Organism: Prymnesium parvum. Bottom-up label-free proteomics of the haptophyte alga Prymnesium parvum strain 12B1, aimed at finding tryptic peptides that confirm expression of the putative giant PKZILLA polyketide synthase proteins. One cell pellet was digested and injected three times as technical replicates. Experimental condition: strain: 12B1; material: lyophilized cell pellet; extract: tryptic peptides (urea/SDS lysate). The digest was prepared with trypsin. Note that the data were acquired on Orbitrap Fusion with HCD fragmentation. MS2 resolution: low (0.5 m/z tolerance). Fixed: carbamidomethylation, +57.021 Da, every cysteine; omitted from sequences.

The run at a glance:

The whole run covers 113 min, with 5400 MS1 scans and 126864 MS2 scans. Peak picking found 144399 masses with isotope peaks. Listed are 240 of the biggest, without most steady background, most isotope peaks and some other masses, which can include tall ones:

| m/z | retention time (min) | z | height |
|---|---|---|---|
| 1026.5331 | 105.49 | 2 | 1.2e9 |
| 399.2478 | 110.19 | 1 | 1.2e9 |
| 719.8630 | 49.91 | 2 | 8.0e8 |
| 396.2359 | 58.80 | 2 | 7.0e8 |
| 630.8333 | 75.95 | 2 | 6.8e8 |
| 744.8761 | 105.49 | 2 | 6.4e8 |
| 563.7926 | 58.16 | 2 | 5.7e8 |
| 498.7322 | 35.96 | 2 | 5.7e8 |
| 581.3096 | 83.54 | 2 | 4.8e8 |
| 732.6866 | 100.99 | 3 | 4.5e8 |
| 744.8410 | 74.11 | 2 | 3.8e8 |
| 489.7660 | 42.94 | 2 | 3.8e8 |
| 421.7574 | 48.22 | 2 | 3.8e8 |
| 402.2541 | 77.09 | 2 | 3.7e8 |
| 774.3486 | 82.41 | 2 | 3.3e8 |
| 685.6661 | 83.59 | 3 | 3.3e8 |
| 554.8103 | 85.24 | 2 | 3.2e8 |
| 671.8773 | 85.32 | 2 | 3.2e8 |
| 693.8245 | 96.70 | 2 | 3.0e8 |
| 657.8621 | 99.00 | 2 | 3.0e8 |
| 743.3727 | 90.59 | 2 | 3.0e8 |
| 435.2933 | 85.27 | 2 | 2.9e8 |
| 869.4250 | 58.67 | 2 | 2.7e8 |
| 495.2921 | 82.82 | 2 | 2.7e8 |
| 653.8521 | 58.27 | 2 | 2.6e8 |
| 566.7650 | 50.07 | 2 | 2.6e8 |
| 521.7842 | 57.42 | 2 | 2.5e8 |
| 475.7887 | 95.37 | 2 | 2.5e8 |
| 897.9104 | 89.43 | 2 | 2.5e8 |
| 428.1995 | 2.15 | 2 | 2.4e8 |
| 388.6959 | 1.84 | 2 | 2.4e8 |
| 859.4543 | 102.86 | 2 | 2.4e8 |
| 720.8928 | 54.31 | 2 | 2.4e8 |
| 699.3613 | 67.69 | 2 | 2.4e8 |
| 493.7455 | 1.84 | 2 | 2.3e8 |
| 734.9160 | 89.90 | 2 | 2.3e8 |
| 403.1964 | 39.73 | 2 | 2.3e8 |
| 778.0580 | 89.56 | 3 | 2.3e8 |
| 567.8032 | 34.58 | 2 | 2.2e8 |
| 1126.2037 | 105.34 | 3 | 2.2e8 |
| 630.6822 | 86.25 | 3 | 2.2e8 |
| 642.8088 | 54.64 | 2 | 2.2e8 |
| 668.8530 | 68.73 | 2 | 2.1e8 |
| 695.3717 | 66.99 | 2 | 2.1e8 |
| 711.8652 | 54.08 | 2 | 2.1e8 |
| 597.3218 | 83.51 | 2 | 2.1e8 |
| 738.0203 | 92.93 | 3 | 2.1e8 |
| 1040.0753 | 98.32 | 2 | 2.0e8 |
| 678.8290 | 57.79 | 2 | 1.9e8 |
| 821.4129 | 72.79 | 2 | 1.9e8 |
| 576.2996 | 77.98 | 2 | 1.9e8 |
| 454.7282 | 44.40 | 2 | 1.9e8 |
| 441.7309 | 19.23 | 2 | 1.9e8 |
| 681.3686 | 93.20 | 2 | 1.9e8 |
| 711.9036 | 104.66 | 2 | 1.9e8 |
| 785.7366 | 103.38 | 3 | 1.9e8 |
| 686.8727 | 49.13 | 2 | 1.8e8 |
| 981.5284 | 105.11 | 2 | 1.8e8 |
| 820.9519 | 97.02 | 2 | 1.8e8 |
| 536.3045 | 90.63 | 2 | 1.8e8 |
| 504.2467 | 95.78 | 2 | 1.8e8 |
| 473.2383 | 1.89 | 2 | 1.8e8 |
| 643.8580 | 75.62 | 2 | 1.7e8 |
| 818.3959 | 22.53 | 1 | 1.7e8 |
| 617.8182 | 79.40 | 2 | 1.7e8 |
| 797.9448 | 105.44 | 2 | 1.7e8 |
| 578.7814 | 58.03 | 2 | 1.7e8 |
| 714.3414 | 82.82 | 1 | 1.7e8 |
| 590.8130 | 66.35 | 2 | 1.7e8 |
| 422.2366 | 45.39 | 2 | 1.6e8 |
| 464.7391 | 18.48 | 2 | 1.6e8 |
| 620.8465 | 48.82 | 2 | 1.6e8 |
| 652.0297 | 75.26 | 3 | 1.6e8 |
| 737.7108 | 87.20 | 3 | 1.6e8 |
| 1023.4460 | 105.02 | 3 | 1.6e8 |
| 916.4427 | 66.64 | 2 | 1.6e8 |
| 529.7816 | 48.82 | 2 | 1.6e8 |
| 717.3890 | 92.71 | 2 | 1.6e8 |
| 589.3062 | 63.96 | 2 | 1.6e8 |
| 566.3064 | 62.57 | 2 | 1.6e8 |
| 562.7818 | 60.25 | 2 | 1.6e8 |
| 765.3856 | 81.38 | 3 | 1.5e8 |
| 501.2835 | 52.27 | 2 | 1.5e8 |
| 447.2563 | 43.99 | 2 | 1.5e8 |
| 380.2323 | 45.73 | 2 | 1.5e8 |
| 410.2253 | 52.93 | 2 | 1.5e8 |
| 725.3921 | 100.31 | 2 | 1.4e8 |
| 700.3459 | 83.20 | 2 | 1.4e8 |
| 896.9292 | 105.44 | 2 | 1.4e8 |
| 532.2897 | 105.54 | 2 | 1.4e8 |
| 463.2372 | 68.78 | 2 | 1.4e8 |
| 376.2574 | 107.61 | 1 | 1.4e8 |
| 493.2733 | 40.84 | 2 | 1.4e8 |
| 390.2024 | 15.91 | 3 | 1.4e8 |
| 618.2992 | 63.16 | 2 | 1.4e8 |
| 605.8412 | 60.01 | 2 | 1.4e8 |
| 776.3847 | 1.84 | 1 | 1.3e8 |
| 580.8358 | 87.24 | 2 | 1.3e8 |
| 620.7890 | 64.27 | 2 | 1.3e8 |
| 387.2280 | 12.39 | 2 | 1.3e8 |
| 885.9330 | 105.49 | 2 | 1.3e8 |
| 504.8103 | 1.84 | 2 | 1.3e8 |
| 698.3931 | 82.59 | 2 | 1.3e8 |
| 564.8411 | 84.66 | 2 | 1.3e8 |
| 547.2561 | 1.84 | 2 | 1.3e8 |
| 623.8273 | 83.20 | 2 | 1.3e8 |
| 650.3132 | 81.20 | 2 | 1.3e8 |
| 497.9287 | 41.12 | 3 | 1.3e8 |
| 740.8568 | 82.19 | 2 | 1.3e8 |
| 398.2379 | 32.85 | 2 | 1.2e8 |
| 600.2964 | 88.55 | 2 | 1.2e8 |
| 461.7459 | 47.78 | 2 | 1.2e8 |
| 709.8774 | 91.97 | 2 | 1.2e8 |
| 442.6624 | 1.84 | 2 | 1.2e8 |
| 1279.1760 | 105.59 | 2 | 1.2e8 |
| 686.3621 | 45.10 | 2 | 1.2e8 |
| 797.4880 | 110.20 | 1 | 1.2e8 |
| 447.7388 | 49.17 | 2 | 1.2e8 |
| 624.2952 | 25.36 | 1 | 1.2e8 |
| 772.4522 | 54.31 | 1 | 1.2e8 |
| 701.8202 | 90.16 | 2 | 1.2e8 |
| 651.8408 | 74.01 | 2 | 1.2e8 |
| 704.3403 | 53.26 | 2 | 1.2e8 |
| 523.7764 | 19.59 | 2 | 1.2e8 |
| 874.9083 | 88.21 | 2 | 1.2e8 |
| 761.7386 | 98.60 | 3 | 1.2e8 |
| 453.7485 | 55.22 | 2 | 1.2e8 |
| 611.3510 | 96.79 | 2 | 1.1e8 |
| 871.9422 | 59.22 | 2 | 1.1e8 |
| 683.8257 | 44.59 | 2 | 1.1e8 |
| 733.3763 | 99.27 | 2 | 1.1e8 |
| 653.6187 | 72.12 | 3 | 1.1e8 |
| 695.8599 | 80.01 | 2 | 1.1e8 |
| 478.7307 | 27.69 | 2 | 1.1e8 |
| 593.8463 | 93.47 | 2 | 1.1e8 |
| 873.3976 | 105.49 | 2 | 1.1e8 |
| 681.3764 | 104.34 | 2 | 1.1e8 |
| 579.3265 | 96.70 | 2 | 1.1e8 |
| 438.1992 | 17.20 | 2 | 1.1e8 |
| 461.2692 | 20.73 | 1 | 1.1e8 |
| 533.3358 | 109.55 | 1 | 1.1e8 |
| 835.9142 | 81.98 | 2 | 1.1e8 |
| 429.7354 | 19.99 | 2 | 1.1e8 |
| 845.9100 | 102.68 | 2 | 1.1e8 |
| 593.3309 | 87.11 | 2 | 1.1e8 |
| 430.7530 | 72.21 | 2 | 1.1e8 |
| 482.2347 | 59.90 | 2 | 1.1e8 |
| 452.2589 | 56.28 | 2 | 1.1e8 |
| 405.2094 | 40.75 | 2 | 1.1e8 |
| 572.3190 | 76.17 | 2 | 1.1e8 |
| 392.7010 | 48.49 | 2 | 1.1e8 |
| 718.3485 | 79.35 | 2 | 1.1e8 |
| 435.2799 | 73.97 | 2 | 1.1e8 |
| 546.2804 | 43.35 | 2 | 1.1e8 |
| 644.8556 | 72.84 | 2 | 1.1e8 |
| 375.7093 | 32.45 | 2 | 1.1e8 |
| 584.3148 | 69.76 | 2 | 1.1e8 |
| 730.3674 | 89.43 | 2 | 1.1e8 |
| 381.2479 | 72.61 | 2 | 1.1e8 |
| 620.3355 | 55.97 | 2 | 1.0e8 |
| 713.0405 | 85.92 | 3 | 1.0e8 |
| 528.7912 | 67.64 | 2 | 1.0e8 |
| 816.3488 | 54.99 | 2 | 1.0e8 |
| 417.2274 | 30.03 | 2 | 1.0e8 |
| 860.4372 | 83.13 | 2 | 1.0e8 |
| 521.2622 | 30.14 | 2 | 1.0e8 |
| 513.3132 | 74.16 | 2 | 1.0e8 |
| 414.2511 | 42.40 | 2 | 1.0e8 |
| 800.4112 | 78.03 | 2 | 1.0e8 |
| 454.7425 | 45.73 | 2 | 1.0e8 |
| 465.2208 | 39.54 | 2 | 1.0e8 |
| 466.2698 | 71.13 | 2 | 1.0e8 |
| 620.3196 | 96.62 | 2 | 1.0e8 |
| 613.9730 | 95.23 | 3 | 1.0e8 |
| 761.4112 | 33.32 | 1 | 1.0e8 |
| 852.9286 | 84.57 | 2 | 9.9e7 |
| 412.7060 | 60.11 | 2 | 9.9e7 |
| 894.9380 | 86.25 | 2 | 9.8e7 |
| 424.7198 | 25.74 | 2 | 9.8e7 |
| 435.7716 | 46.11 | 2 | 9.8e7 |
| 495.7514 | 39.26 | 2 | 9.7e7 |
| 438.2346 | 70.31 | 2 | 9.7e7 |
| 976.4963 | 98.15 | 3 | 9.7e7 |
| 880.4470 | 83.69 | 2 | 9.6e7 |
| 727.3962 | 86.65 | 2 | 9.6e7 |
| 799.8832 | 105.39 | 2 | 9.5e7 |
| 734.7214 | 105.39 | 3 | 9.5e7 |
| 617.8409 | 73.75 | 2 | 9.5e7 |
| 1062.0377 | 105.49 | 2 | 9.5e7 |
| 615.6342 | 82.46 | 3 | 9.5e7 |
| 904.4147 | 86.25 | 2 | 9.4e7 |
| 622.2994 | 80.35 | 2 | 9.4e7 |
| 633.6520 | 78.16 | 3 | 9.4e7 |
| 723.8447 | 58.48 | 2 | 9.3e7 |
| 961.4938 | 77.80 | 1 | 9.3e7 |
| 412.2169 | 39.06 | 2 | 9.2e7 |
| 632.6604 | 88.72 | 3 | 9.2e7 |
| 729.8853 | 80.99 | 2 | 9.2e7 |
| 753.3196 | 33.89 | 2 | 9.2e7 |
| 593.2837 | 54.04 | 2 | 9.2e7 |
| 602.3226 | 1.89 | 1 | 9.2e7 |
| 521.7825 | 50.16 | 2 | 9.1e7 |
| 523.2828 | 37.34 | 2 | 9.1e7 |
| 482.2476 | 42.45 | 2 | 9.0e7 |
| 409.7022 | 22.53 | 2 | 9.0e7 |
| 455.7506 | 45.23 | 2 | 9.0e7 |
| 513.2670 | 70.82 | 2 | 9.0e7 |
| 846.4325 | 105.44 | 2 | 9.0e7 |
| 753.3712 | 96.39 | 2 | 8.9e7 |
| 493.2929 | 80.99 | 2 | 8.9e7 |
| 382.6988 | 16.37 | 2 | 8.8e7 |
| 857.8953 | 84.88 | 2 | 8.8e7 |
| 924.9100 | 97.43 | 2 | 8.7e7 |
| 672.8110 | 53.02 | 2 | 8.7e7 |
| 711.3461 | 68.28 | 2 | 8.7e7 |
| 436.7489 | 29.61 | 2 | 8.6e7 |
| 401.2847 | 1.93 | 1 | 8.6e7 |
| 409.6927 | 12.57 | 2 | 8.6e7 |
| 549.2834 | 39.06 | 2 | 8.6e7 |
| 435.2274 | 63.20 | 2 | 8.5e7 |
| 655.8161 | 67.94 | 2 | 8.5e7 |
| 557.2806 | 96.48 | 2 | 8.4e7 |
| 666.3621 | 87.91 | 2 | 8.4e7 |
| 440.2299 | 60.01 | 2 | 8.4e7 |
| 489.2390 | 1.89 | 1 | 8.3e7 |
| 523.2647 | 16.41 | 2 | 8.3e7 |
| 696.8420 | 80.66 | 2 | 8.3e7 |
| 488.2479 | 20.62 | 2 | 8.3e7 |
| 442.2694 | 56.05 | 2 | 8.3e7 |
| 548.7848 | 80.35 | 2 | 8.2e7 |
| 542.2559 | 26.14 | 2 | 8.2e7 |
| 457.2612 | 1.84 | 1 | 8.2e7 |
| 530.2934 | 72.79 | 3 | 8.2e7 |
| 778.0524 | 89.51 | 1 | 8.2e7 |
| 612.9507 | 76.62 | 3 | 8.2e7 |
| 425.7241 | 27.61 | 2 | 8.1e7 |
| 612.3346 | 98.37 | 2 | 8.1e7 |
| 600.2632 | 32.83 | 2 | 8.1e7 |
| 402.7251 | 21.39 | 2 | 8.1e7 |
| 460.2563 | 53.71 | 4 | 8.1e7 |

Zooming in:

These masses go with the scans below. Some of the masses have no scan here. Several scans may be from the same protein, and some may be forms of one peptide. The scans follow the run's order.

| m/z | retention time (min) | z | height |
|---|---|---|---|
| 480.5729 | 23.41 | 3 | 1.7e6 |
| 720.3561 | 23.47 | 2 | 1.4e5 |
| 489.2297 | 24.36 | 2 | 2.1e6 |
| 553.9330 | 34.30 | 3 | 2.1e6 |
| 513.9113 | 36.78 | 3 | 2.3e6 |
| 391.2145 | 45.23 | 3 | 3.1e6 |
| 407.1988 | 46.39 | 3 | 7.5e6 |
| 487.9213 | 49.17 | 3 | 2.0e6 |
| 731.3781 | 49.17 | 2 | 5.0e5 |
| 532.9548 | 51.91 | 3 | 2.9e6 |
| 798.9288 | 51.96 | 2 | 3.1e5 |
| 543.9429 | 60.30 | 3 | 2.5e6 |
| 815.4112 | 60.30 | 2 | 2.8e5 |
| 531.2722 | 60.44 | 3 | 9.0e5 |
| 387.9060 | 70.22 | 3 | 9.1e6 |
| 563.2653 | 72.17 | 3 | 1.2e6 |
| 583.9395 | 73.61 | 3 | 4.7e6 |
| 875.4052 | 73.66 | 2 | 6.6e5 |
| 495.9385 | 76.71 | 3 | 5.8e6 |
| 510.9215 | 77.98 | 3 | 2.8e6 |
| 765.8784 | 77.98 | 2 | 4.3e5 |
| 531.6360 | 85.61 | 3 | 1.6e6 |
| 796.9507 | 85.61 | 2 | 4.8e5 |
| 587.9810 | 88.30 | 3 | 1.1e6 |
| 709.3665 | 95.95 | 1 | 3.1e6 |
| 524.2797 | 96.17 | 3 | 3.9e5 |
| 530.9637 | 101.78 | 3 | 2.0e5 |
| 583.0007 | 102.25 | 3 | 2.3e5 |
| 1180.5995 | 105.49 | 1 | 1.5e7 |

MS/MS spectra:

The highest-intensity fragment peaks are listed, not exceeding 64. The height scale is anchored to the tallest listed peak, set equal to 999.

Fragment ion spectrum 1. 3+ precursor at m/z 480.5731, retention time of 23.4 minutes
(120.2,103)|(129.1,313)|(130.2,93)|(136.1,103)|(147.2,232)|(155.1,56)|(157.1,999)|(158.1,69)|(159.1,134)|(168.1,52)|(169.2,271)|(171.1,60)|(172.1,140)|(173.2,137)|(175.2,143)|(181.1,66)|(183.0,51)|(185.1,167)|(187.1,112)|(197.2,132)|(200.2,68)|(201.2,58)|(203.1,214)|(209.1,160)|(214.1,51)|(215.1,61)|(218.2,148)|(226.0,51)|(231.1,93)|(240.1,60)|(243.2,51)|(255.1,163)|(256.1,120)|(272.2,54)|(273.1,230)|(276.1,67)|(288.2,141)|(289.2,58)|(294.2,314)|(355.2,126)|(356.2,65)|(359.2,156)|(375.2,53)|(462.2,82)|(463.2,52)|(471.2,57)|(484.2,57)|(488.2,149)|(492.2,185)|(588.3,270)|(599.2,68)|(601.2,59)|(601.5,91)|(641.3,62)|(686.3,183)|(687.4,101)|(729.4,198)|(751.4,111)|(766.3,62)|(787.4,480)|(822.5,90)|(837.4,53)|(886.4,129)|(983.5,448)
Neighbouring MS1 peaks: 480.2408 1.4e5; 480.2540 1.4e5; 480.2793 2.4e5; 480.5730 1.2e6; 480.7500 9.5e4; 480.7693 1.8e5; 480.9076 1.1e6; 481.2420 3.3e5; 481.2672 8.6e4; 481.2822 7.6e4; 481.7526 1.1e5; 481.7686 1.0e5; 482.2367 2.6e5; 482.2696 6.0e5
Candidates, best first: {"AINGTPVTSDEHAK": 0.99}
From: PDZ domain-containing protein (AB1Y20_016104, A0AB34K2N4)
Annotation: 129.1: y1-H2O, 147.2: y1, 157.1: a2, 185.1: b2, 200.2: y2-H2O, 218.2: y2, 355.2: y3, 484.2: y4, 492.2: y9²⁺, 599.2: y5, 686.3: y6, 687.4: y6 isotope, 787.4: y7, 886.4: y8, 983.5: y9

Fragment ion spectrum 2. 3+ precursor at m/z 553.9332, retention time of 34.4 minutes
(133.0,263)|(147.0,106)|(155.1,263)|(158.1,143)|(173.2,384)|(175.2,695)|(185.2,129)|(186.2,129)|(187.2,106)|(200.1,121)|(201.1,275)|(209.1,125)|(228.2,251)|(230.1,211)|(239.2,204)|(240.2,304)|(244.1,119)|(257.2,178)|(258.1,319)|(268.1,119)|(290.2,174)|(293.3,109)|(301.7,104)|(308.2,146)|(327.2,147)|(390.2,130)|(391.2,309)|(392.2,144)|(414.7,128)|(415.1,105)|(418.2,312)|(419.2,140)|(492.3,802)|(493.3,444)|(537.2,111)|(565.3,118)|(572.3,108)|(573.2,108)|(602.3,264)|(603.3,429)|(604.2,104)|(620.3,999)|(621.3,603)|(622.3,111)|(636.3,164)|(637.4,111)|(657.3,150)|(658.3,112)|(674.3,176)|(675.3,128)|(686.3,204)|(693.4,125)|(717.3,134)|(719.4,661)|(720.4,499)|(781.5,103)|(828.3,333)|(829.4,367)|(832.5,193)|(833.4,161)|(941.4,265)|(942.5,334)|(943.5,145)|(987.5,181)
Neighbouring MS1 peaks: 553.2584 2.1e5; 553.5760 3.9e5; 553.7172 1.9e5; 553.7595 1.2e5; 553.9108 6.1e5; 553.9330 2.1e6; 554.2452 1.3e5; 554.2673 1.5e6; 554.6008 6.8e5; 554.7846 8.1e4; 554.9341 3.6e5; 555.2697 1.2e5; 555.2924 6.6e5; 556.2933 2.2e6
Candidates, best first: {"KQPCCPGLVQTTDR": 0.99}
From: GH16 domain-containing protein (AB1Y20_003071, A0AB34JCJ9)
Annotation: 158.1: y1-NH3, 175.2: y1, 239.2: b2-H2O, 240.2: b2-NH3, 257.2: b2, 258.1: b4²⁺, 290.2: y2, 391.2: y3, 414.7: b7²⁺, 492.3: y4, 602.3: y5-H2O, 603.3: y5-NH3, 604.2: y5-NH3 isotope, 620.3: y5, 674.3: b5, 686.3: b12²⁺, 719.4: y6, 828.3: b7, 832.5: y7, 941.4: b8

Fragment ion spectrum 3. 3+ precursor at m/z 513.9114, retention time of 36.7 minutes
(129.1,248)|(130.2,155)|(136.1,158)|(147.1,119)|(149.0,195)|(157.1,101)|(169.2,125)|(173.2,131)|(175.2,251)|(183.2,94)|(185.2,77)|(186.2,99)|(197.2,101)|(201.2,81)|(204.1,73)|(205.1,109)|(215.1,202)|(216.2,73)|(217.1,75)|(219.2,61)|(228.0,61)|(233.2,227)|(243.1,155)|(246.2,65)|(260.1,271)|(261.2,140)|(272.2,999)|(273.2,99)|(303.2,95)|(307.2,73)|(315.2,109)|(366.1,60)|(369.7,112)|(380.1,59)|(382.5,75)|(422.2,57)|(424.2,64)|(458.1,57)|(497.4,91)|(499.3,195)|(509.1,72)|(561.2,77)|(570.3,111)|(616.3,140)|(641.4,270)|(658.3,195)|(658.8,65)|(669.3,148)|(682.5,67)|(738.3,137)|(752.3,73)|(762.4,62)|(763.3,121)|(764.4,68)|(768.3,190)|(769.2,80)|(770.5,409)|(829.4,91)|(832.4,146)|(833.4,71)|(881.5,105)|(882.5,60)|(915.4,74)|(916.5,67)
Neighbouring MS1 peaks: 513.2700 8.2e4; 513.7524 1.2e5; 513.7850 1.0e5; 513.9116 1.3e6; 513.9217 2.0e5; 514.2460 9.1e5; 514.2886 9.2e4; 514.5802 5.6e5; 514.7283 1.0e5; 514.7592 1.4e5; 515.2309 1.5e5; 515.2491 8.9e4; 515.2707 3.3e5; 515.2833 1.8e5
Candidates, best first: {"EAAEEEAHAAEGVVK": 0.90, "EAAEM[Oxidation]SSFRRSPR": 0.05}
More than one peptide fits the precursor and some of the fragments.
From: Uncharacterized protein (AB1Y20_002756, A0AB34J9Y9)
Annotation, assuming the first: 129.1: y1-H2O, 147.1: y1, 173.2: y3²⁺ or a2, 201.2: b2, 246.2: y2, 272.2: b3, 881.5: y9, 882.5: y9 isotope

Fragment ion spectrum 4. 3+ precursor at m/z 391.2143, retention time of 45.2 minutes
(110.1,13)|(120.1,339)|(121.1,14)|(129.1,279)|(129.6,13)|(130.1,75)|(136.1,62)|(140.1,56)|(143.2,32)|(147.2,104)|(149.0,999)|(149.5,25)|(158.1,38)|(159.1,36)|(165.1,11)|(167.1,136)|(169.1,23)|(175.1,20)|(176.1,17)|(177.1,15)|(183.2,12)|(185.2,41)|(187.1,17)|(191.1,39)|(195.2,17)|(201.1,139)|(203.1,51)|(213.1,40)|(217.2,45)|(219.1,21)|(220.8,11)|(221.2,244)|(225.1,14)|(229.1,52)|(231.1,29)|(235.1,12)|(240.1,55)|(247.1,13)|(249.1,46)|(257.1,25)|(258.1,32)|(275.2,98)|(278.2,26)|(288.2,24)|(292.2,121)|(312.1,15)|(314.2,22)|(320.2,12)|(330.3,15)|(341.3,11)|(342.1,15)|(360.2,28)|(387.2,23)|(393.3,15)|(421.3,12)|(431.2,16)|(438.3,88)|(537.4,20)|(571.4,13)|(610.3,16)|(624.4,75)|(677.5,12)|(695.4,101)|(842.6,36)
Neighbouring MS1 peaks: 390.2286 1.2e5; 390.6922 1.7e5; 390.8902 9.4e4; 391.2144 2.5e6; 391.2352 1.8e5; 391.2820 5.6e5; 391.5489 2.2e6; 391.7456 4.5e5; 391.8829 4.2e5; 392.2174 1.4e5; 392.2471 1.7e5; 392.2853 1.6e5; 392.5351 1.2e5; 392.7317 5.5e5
Candidates, best first: {"VETFASVYKK": 0.99}
From: 40S ribosomal protein S7 (AB1Y20_011119, A0AB34ILN5)
Annotation: 120.1: immonium F, 129.1: y1-H2O, 136.1: immonium Y, 147.2: y1, 201.1: a2, 229.1: b2, 275.2: y2, 438.3: y3, 624.4: y5, 695.4: y6, 842.6: y7

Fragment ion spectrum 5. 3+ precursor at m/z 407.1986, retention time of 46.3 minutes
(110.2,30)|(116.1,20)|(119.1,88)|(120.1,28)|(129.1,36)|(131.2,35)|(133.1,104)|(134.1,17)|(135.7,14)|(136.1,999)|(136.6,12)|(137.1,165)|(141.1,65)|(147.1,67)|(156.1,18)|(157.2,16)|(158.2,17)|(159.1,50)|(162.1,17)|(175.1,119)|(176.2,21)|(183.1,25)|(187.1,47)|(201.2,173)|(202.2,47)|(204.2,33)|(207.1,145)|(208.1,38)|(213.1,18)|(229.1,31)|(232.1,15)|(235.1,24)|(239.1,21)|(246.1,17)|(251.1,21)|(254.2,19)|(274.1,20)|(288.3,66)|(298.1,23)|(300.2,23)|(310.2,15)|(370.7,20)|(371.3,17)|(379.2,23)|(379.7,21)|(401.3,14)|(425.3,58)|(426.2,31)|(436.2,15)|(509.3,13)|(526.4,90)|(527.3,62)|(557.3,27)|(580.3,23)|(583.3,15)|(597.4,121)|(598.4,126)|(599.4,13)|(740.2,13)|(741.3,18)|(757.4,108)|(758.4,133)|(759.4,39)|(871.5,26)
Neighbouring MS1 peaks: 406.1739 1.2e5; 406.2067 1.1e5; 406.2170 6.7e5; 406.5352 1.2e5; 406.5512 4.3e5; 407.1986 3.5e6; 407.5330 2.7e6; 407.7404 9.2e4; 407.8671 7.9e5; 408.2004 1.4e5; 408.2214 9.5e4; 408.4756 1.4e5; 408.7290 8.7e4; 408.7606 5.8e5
Candidates, best first: unassigned

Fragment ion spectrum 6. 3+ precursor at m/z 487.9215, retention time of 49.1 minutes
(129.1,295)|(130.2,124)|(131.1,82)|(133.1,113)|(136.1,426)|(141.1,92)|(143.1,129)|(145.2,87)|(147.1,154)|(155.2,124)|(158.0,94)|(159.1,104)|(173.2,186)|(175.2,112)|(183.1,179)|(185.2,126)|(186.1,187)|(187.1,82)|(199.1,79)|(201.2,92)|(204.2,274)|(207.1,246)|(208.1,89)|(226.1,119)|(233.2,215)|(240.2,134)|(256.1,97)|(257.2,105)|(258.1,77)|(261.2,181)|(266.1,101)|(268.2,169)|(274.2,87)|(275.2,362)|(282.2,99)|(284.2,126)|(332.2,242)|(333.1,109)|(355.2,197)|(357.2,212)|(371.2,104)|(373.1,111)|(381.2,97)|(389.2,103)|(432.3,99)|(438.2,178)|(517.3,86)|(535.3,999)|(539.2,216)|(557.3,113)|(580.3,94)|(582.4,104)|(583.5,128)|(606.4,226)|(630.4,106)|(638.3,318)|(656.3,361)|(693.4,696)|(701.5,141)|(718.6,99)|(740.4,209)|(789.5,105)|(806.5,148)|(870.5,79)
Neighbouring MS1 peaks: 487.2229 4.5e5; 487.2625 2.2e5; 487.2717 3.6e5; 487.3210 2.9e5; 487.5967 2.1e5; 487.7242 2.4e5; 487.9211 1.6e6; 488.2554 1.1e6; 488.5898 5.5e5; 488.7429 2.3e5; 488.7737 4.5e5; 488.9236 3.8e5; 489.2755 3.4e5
Candidates, best first: {"EKDPSVLSAPYAGK": 0.98}
From: Acetyl-CoA carboxylase (AB1Y20_000719, A0AB34K683)
Annotation: 129.1: y1-H2O, 136.1: immonium Y, 147.1: y1, 186.1: y2-H2O, 204.2: y2, 240.2: b2-H2O, 257.2: y3-H2O, 275.2: y3, 355.2: b3-H2O, 373.1: b3, 438.2: y4, 517.3: y5-H2O, 535.3: y5, 557.3: b5, 606.4: y6, 638.3: b6-H2O, 656.3: b6, 693.4: y7, 806.5: y8

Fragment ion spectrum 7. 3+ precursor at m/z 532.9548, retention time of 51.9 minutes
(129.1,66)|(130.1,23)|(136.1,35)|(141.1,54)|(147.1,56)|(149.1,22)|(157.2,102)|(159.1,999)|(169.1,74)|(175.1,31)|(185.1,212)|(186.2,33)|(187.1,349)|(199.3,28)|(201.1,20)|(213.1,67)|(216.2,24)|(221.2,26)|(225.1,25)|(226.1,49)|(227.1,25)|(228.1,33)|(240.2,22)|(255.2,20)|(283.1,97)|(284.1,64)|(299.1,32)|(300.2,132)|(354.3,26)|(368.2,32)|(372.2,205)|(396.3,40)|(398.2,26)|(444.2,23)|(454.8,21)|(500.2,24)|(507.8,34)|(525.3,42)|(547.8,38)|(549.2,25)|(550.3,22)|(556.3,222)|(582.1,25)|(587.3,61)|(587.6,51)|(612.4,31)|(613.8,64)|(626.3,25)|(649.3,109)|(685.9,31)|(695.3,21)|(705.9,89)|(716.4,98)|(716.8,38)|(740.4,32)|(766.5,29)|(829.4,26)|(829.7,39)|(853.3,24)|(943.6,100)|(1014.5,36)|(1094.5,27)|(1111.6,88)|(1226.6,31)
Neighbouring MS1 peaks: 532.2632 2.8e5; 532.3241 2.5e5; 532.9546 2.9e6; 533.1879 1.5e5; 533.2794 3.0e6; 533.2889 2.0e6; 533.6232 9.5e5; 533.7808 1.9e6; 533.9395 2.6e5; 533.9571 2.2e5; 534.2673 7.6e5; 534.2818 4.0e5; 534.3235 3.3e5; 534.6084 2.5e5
Candidates, best first: {"SVLADPANLESKPQK": 0.99}
From: Acetyl-CoA carboxylase (AB1Y20_000719, A0AB34K683)
Annotation: 129.1: y1-H2O, 147.1: y1, 159.1: a2, 169.1: b2-H2O, 187.1: b2, 283.1: b3-NH3 or b6-H2O²⁺, 300.2: b3, 372.2: y3, 500.2: y4, 507.8: y9²⁺, 556.3: y10²⁺, 587.3: y5, 649.3: y12²⁺, 705.9: y13²⁺, 716.4: y6, 943.6: y8, 1014.5: y9, 1111.6: y10, 1226.6: y11

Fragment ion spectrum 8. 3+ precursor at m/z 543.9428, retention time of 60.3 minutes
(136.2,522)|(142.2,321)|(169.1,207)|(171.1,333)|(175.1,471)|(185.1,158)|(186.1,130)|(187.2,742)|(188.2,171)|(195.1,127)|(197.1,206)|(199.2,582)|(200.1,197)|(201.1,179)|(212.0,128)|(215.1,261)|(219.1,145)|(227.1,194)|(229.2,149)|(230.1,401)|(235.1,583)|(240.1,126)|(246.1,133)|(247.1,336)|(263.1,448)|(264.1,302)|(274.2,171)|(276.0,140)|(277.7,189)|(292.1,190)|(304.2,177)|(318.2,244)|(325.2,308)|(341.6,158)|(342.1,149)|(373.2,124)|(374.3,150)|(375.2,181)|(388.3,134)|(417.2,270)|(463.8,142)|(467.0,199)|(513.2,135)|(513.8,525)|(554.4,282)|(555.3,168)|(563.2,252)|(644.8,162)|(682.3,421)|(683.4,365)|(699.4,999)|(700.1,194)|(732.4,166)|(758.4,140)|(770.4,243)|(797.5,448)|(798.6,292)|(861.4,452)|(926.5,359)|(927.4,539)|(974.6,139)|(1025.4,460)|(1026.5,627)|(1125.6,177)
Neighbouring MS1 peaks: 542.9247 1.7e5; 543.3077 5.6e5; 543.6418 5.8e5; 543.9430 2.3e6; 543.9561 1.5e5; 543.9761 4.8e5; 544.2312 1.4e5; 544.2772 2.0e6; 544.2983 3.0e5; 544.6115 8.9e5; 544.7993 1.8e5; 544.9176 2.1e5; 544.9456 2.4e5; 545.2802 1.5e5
Candidates, best first: {"LTQYVVEDGAHLER": 0.99}
From: Acetyl-CoA carboxylase (AB1Y20_000719, A0AB34K683)
Annotation: 136.2: immonium Y, 175.1: y1, 187.2: a2, 197.1: b2-H2O, 215.1: b2, 277.7: y4²⁺, 304.2: y2, 325.2: b3-H2O, 417.2: y3, 463.8: y8²⁺, 513.2: y9²⁺, 554.4: y4, 563.2: y10²⁺, 644.8: y11²⁺, 682.3: y6, 797.5: y7, 798.6: y7 isotope, 926.5: y8, 1025.4: y9

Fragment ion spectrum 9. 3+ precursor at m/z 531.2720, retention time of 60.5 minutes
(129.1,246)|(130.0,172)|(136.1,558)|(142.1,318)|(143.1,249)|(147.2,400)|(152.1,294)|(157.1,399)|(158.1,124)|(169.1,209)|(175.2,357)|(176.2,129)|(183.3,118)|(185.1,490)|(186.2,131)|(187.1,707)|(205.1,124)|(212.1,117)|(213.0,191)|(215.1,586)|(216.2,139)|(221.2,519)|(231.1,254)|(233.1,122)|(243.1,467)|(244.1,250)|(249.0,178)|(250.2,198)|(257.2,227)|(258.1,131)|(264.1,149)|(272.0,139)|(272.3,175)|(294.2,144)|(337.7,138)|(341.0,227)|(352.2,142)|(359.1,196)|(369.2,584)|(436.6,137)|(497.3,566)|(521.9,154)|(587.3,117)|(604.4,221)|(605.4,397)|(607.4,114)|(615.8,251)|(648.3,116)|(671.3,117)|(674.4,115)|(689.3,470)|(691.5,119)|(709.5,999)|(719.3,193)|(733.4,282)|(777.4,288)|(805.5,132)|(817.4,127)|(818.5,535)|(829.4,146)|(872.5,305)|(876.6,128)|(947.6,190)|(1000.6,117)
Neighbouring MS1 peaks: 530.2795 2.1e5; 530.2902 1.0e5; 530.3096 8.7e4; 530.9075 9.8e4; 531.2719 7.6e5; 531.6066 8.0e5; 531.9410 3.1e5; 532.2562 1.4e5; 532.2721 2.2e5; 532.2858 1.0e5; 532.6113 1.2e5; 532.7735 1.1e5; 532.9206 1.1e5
Candidates, best first: {"LTFTEQYPDKPPR": 0.99}
From: UBC core domain-containing protein (AB1Y20_021076, A0AB34JJD6)
Annotation: 136.1: immonium Y, 157.1: y1-H2O, 175.2: y1, 185.1: y3²⁺, 187.1: a2, 215.1: b2, 272.3: y2, 369.2: y3, 436.6: y7²⁺, 497.3: y4, 615.8: y10²⁺, 689.3: y11²⁺, 709.5: y6 or b12²⁺, 872.5: y7, 1000.6: y8

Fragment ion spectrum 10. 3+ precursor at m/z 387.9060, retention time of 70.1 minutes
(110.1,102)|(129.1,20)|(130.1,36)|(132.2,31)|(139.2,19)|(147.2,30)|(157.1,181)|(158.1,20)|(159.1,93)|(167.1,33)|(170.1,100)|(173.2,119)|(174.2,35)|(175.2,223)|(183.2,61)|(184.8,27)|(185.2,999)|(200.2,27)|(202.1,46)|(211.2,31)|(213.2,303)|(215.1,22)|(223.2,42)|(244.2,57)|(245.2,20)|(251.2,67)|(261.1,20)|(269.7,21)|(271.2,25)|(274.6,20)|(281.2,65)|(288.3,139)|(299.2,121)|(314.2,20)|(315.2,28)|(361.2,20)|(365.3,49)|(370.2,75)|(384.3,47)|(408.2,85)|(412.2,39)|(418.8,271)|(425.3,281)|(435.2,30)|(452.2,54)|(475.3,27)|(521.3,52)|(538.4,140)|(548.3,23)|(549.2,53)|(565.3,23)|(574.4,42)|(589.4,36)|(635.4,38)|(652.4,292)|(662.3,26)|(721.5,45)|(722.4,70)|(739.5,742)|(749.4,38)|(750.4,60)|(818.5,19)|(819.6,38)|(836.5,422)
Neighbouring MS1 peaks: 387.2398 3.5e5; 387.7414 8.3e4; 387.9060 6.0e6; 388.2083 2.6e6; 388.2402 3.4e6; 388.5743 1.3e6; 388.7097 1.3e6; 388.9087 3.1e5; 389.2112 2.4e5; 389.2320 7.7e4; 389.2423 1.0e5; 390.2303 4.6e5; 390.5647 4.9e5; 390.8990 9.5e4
Candidates, best first: {"LVVQSPLLRH": 0.80}
From: Uncharacterized protein (AB1Y20_013653, A0AB34IJ93), if the peptide is right
Annotation: 110.1: immonium H, 157.1: y2²⁺ or b3²⁺, 185.2: a2, 213.2: b2, 408.2: y3-NH3, 425.3: y3, 475.3: y8²⁺, 538.4: y4, 635.4: y5, 722.4: y6

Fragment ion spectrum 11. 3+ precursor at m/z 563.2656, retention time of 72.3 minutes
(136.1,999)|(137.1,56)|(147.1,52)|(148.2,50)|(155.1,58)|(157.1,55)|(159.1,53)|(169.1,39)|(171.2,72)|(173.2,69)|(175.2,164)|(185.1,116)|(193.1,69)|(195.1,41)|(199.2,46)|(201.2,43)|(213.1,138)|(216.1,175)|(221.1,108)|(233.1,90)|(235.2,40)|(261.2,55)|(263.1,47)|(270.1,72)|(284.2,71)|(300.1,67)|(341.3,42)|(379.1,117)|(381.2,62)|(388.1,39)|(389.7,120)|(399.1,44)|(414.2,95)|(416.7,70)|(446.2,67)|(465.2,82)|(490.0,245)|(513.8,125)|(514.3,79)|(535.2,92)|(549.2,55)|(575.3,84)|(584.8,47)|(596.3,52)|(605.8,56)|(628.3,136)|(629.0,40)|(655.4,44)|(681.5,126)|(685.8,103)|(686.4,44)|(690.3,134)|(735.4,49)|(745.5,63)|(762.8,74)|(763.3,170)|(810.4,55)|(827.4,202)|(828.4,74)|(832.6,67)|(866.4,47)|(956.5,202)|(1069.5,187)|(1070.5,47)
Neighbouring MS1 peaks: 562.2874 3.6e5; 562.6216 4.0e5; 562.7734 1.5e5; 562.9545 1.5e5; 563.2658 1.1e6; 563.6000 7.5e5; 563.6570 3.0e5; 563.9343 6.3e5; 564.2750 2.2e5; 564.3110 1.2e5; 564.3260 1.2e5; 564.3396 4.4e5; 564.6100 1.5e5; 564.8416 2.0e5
Candidates, best first: {"YGPDSVIEHDEASLR": 0.99}
From: SET domain-containing protein (AB1Y20_000457, A0AB34K934)
Annotation: 136.1: immonium Y, 175.2: y1, 193.1: a2, 221.1: b2, 414.2: y7²⁺, 446.2: y4, 490.0: y13³⁺, 535.2: y9²⁺, 575.3: y5, 584.8: y10²⁺, 628.3: y11²⁺, 685.8: y12²⁺, 690.3: y6, 763.3: y14²⁺, 810.4: y7-NH3, 827.4: y7, 828.4: y7 isotope, 956.5: y8, 1069.5: y9, 1070.5: y9 isotope

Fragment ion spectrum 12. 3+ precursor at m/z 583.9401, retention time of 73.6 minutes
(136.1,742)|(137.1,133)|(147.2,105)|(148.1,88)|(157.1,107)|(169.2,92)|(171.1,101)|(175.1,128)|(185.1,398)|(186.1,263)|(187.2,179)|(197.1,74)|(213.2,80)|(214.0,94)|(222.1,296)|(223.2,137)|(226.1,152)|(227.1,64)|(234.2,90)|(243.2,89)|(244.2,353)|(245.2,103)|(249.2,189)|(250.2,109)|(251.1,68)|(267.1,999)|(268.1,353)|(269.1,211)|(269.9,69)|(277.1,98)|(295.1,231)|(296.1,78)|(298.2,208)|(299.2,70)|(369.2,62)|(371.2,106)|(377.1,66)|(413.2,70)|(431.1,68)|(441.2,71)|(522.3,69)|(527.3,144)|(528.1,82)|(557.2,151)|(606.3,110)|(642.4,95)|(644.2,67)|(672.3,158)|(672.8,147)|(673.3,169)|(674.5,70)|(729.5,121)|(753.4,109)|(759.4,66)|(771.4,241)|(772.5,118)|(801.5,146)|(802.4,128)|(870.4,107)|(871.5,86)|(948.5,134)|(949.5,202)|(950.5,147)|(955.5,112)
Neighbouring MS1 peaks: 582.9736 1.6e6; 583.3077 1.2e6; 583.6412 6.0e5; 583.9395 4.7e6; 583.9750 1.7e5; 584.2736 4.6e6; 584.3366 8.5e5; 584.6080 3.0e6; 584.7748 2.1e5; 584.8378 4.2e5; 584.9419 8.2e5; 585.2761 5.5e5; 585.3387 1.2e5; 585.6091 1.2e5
Candidates, best first: {"MYLGSSYFEDANKPK": 0.99}
From: Uncharacterized protein (AB1Y20_015623, A0AB34K125)
Annotation: 136.1: immonium Y, 147.2: y1, 226.1: y2-H2O, 244.2: y2, 267.1: a2, 277.1: b2-H2O, 295.1: b2, 557.2: y5, 801.5: y7, 948.5: y8, 949.5: b8, 950.5: b8 isotope

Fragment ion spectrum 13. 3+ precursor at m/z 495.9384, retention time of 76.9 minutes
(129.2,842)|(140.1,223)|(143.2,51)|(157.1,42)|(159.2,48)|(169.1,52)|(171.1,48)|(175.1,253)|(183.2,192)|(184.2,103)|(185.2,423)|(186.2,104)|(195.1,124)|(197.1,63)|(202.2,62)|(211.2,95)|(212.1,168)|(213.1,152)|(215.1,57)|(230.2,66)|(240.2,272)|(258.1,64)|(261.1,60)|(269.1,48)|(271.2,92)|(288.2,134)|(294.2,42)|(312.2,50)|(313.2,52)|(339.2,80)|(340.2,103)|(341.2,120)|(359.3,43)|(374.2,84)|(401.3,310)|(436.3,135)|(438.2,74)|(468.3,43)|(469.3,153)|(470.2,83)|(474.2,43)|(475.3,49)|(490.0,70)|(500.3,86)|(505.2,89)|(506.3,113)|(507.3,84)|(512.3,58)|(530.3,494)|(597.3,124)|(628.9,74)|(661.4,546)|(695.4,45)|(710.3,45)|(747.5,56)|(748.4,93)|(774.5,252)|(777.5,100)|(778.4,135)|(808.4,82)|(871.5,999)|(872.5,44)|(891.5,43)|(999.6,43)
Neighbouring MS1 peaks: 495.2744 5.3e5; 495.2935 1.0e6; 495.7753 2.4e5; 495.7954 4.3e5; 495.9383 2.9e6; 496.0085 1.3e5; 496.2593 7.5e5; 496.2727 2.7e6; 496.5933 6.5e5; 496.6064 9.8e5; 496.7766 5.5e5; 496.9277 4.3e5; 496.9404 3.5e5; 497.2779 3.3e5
Candidates, best first: {"QTGAEKPLMEILR": 0.99}
From: Uncharacterized protein (AB1Y20_005533, A0AB34J6U4)
Annotation: 157.1: y1-H2O, 175.1: y1, 202.2: a2, 212.1: b2-H2O, 230.2: b2, 269.1: b3-H2O, 271.2: y2-NH3, 288.2: y2, 340.2: b4-H2O, 341.2: b4-NH3, 401.3: y3, 436.3: y7²⁺, 469.3: b5-H2O, 500.3: y8²⁺, 512.3: y4-H2O, 530.3: y4, 597.3: b6-H2O, 628.9: y11²⁺, 661.4: y5, 774.5: y6, 808.4: b8-NH3, 871.5: y7, 872.5: y7 isotope, 999.6: y8

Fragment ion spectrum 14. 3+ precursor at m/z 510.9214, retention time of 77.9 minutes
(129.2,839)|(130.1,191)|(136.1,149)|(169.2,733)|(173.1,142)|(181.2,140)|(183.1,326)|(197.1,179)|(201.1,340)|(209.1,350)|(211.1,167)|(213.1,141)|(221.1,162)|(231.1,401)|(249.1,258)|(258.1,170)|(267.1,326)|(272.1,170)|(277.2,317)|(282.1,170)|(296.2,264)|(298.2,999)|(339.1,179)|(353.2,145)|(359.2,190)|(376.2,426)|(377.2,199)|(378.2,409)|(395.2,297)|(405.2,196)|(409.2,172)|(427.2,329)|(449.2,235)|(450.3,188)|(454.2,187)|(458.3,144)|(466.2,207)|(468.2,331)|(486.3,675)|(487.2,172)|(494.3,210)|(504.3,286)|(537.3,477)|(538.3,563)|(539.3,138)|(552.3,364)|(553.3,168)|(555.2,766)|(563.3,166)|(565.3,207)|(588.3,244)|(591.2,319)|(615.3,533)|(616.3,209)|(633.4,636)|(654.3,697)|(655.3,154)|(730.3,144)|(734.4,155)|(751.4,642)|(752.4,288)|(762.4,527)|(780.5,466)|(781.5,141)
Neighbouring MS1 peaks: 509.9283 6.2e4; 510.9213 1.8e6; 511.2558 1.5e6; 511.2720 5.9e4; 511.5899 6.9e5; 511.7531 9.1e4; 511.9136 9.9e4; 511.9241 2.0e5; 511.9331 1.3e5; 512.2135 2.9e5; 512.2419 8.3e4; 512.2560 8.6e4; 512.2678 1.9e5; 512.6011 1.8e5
Candidates, best first: {"EVKFEFPVQEHAA": 0.99}
From: 40S ribosomal protein S7 (AB1Y20_011119, A0AB34ILN5)
Annotation: 201.1: a2, 211.1: b2-H2O, 298.2: y3, 376.2: y7²⁺, 427.2: y4, 468.2: y12³⁺, 486.3: b4-H2O, 487.2: b4-H2O isotope, 504.3: b4, 555.2: y5, 615.3: b5-H2O, 633.4: b5, 654.3: y6, 655.3: y6 isotope, 751.4: y7, 752.4: y7 isotope, 780.5: b6, 781.5: b6 isotope

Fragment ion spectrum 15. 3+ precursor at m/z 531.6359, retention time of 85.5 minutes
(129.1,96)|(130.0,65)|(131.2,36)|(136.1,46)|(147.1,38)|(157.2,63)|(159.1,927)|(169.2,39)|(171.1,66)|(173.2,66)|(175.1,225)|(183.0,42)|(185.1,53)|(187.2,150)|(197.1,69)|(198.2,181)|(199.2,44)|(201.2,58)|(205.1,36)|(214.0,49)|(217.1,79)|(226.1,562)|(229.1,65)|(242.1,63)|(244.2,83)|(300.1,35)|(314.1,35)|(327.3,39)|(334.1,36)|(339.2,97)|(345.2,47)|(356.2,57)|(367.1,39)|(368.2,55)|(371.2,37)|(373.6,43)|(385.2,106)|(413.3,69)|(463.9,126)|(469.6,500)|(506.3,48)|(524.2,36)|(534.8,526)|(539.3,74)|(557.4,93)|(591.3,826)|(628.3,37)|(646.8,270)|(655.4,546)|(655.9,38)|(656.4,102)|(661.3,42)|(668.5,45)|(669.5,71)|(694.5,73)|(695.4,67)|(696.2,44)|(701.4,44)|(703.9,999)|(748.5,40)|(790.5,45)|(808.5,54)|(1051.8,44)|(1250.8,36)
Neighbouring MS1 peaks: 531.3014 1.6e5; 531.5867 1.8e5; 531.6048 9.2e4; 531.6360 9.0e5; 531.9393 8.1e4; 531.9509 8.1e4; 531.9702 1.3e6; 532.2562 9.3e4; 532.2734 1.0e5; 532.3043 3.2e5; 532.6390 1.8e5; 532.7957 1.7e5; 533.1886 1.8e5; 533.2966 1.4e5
Candidates, best first: {"SVPQIGWNGLRPLR": 0.99}
From: Imidazole glycerol phosphate synthase hisHF (AB1Y20_005915, A0AB34J075)
Annotation: 157.2: y1-H2O, 159.1: immonium W, 175.1: y1, 187.2: b2, 368.2: y3-NH3, 385.2: y3, 413.3: y7²⁺, 469.6: y12³⁺, 506.3: y8²⁺, 534.8: y9²⁺, 591.3: y10²⁺, 646.8: y11-NH3²⁺ or y11-H2O²⁺, 655.4: y11²⁺, 703.9: y12²⁺

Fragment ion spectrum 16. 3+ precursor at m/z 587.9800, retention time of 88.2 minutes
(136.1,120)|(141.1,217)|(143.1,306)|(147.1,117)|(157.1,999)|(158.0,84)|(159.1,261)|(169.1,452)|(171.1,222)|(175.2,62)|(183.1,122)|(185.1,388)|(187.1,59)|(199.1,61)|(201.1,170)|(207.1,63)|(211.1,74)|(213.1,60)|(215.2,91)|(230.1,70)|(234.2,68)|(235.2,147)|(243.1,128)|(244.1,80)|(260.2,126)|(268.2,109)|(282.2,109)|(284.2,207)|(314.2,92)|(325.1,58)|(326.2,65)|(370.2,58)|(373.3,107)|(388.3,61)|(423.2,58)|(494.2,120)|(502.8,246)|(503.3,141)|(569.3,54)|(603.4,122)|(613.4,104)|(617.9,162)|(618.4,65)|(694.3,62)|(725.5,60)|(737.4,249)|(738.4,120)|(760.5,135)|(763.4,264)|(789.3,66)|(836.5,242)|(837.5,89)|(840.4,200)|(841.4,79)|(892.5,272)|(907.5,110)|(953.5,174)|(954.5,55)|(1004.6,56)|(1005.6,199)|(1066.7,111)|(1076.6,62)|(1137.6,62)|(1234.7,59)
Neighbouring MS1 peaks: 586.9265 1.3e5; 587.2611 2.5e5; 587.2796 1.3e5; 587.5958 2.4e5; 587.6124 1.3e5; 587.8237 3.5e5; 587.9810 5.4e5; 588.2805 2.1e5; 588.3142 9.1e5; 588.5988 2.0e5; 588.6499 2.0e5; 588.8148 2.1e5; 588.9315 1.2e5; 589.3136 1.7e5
Candidates, best first: {"AIEVDPALLDEAHQLK": 0.99}
From: Inositol phosphatase domain-containing protein (AB1Y20_013382, A0AB34IIJ2)
Annotation: 147.1: y1, 157.1: a2, 185.1: b2, 243.1: y2-NH3, 260.2: y2, 314.2: b3, 370.2: y3-H2O, 388.3: y3, 569.3: y10²⁺, 617.9: y11²⁺, 725.5: y6, 789.3: y14²⁺, 840.4: y7, 841.4: y7 isotope, 953.5: y8, 954.5: y8 isotope, 1066.7: y9, 1137.6: y10, 1234.7: y11

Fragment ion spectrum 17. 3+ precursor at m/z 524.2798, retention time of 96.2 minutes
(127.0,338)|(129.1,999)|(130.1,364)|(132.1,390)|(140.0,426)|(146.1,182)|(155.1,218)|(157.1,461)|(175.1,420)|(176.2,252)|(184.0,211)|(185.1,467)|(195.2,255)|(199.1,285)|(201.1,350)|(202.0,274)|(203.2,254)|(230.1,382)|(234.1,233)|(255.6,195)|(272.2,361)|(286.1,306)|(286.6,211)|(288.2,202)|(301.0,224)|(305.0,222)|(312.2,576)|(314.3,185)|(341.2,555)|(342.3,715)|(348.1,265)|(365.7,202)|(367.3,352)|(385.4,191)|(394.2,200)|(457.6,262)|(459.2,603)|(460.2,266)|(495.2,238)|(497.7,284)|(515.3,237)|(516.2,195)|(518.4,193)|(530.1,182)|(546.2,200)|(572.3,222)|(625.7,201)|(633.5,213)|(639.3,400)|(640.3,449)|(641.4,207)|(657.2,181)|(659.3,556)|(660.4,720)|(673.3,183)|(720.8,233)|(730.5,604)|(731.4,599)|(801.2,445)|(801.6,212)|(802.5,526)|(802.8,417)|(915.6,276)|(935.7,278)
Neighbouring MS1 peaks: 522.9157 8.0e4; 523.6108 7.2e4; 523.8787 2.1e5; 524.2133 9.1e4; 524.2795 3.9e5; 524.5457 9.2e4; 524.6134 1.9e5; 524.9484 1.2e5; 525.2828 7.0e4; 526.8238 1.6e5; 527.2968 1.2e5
Candidates, best first: {"QTGVEAALAASIFHR": 0.99}
From: Imidazole glycerol phosphate synthase hisHF (AB1Y20_005915, A0AB34J075)
Annotation: 175.1: y1, 230.1: b2, 286.6: y4²⁺, 312.2: y2, 365.7: y6²⁺, 457.6: y8²⁺, 459.2: y3, 515.3: b5, 518.4: precursor-H2O³⁺, 572.3: y4, 657.2: b7, 659.3: y5, 730.5: y6, 801.2: y7

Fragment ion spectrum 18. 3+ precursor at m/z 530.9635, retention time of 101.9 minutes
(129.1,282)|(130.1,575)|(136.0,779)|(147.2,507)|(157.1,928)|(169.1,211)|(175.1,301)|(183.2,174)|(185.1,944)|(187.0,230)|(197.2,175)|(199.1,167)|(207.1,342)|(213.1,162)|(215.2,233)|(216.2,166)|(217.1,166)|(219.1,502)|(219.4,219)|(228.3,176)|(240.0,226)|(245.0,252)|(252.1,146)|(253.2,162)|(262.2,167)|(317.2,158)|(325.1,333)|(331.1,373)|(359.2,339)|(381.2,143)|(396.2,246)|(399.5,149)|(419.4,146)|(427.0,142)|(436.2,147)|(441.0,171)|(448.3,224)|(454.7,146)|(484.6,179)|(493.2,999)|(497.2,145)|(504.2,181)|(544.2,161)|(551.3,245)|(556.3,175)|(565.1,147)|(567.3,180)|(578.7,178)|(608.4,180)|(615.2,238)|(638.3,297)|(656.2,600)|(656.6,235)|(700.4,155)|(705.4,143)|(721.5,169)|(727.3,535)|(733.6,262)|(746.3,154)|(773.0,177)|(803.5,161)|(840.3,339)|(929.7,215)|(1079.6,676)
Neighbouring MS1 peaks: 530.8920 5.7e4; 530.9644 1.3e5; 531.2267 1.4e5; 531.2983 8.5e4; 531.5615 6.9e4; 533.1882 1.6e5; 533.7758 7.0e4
Candidates, best first: {"AILTIPAALAYGSSSR": 0.99}
From: peptidylprolyl isomerase (AB1Y20_018642, A0AB34JSE2)
Annotation: 136.0: immonium Y, 157.1: a2, 175.1: y1, 185.1: b2, 262.2: y2, 331.1: y3-H2O, 381.2: b4-H2O, 436.2: y4, 493.2: y5, 638.3: y13-H2O²⁺ or y6-H2O, 656.2: y6, 727.3: y7, 840.3: y8, 1079.6: y11

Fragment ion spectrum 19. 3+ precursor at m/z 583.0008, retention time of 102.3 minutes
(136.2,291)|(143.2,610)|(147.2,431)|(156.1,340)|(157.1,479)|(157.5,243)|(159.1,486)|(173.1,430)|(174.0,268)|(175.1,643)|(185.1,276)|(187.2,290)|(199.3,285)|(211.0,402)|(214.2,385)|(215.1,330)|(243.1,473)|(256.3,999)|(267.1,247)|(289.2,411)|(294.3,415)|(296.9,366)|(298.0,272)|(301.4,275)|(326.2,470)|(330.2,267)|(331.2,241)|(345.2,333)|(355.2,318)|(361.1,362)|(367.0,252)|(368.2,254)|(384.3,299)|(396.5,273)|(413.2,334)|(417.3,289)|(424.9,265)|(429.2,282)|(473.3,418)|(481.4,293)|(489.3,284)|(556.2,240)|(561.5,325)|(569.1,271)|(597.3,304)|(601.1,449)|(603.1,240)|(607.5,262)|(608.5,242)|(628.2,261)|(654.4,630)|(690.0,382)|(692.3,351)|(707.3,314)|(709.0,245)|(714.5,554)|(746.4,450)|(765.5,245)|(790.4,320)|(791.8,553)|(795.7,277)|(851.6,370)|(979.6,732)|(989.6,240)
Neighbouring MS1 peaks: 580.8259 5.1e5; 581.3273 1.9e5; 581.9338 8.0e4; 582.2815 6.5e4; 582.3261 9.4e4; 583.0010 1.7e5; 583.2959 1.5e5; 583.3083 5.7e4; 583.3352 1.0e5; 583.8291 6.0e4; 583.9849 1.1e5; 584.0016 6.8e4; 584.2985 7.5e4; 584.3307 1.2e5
Candidates, best first: {"AALLANTLQHLQAAVGR": 0.99}
From: WW domain-containing protein (AB1Y20_021507, A0AB34JIV3)
Annotation: 143.2: b2, 157.1: y1-H2O, 175.1: y1, 214.2: y2-H2O, 256.3: b3, 301.4: y6²⁺, 384.3: y4-H2O, 473.3: y5, 597.3: y11²⁺, 601.1: y6, 654.4: y12²⁺, 690.0: y13²⁺, 709.0: b14²⁺, 714.5: y7, 746.4: y14²⁺, 851.6: y8, 979.6: y9

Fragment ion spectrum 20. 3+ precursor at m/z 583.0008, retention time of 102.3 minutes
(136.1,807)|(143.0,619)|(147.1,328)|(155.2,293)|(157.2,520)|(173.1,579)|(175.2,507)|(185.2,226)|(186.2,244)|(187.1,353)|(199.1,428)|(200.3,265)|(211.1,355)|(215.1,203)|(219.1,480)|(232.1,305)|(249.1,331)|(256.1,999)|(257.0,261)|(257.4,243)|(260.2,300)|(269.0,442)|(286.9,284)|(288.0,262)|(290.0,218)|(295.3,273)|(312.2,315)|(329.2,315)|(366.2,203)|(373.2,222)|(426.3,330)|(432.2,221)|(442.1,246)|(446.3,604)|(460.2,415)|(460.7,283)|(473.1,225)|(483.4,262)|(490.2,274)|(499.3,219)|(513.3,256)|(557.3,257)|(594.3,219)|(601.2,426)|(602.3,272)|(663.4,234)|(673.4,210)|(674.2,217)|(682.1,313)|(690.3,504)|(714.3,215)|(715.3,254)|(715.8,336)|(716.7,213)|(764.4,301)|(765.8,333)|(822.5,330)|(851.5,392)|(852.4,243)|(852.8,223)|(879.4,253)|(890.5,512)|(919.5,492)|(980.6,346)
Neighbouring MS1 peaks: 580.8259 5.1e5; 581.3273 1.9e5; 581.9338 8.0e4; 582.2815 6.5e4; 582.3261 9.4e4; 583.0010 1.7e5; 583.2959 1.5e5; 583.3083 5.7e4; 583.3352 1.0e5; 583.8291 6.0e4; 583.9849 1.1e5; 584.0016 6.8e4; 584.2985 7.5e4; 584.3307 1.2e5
The same precursor as scan 19 and at about the same time. Recurring here: scan 19's b2, b3, y1, y5, y6, y7, y8 and y13²⁺.
Candidates, best first: {"AALLANTLQHLQAAVGR": 0.99}
From: WW domain-containing protein (AB1Y20_021507, A0AB34JIV3)
Annotation: 143.0: b2, 175.2: y1, 215.1: y2-NH3, 232.1: y2, 256.1: b3, 426.3: y8²⁺, 473.1: y5, 490.2: y9²⁺, 601.2: y6, 673.4: b13²⁺, 690.3: y13²⁺, 714.3: y7, 851.5: y8, 852.4: y8 isotope

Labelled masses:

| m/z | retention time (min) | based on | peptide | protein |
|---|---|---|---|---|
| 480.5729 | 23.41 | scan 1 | AINGTPVTSDEHAK | PDZ domain-containing protein (A0AB34K2N4) |
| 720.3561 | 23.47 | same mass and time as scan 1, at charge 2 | AINGTPVTSDEHAK | PDZ domain-containing protein (A0AB34K2N4) |
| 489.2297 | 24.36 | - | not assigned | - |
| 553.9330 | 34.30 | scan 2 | KQPCCPGLVQTTDR | GH16 domain-containing protein (A0AB34JCJ9) |
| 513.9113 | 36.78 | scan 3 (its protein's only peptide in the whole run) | EAAEEEAHAAEGVVK | Uncharacterized protein (A0AB34J9Y9) (rests on one peptide) |
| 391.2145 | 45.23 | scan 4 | VETFASVYKK | 40S ribosomal protein S7 (A0AB34ILN5) |
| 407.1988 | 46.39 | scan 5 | not assigned | - |
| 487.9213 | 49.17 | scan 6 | EKDPSVLSAPYAGK | Acetyl-CoA carboxylase (A0AB34K683) |
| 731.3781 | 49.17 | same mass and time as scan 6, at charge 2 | EKDPSVLSAPYAGK | Acetyl-CoA carboxylase (A0AB34K683) |
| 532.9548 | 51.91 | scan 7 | SVLADPANLESKPQK | Acetyl-CoA carboxylase (A0AB34K683) |
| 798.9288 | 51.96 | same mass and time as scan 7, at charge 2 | SVLADPANLESKPQK | Acetyl-CoA carboxylase (A0AB34K683) |
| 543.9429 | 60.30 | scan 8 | LTQYVVEDGAHLER | Acetyl-CoA carboxylase (A0AB34K683) |
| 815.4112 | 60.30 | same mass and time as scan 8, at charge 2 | LTQYVVEDGAHLER | Acetyl-CoA carboxylase (A0AB34K683) |
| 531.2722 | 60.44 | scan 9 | LTFTEQYPDKPPR | UBC core domain-containing protein (A0AB34JJD6) |
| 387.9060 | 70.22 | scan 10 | LVVQSPLLRH (uncertain) | Uncharacterized protein (A0AB34IJ93), if the peptide is right |
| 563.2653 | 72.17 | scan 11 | YGPDSVIEHDEASLR | SET domain-containing protein (A0AB34K934) |
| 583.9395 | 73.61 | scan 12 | MYLGSSYFEDANKPK | Uncharacterized protein (A0AB34K125) |
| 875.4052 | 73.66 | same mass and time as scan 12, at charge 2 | MYLGSSYFEDANKPK | Uncharacterized protein (A0AB34K125) |
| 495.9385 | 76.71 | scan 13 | QTGAEKPLMEILR | Uncharacterized protein (A0AB34J6U4) |
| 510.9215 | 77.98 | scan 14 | EVKFEFPVQEHAA | 40S ribosomal protein S7 (A0AB34ILN5) |
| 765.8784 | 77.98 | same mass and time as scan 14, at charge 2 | EVKFEFPVQEHAA | 40S ribosomal protein S7 (A0AB34ILN5) |
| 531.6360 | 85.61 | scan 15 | SVPQIGWNGLRPLR | Imidazole glycerol phosphate synthase hisHF (A0AB34J075) |
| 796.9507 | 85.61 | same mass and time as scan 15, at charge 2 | SVPQIGWNGLRPLR | Imidazole glycerol phosphate synthase hisHF (A0AB34J075) |
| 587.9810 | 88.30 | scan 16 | AIEVDPALLDEAHQLK | Inositol phosphatase domain-containing protein (A0AB34IIJ2) |
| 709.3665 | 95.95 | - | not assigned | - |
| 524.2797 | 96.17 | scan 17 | QTGVEAALAASIFHR | Imidazole glycerol phosphate synthase hisHF (A0AB34J075) |
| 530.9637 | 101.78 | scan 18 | AILTIPAALAYGSSSR | peptidylprolyl isomerase (A0AB34JSE2) |
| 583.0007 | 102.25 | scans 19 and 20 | AALLANTLQHLQAAVGR | WW domain-containing protein (A0AB34JIV3) |
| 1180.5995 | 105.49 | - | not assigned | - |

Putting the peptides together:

- Scans 4 and 14: 2 peptides of 40S ribosomal protein S7 (AB1Y20_011119, A0AB34ILN5). These scans cover residues 168-177 and 182-194 of its 194 residues.
- Scans 6, 7 and 8: 3 peptides of Acetyl-CoA carboxylase (AB1Y20_000719, A0AB34K683). These scans cover residues 648-675 and 1882-1896 of its 2154 residues.
- Scans 15 and 17: 2 peptides of Imidazole glycerol phosphate synthase hisHF (AB1Y20_005915, A0AB34J075). These scans cover residues 116-129 and 511-525 of its 547 residues.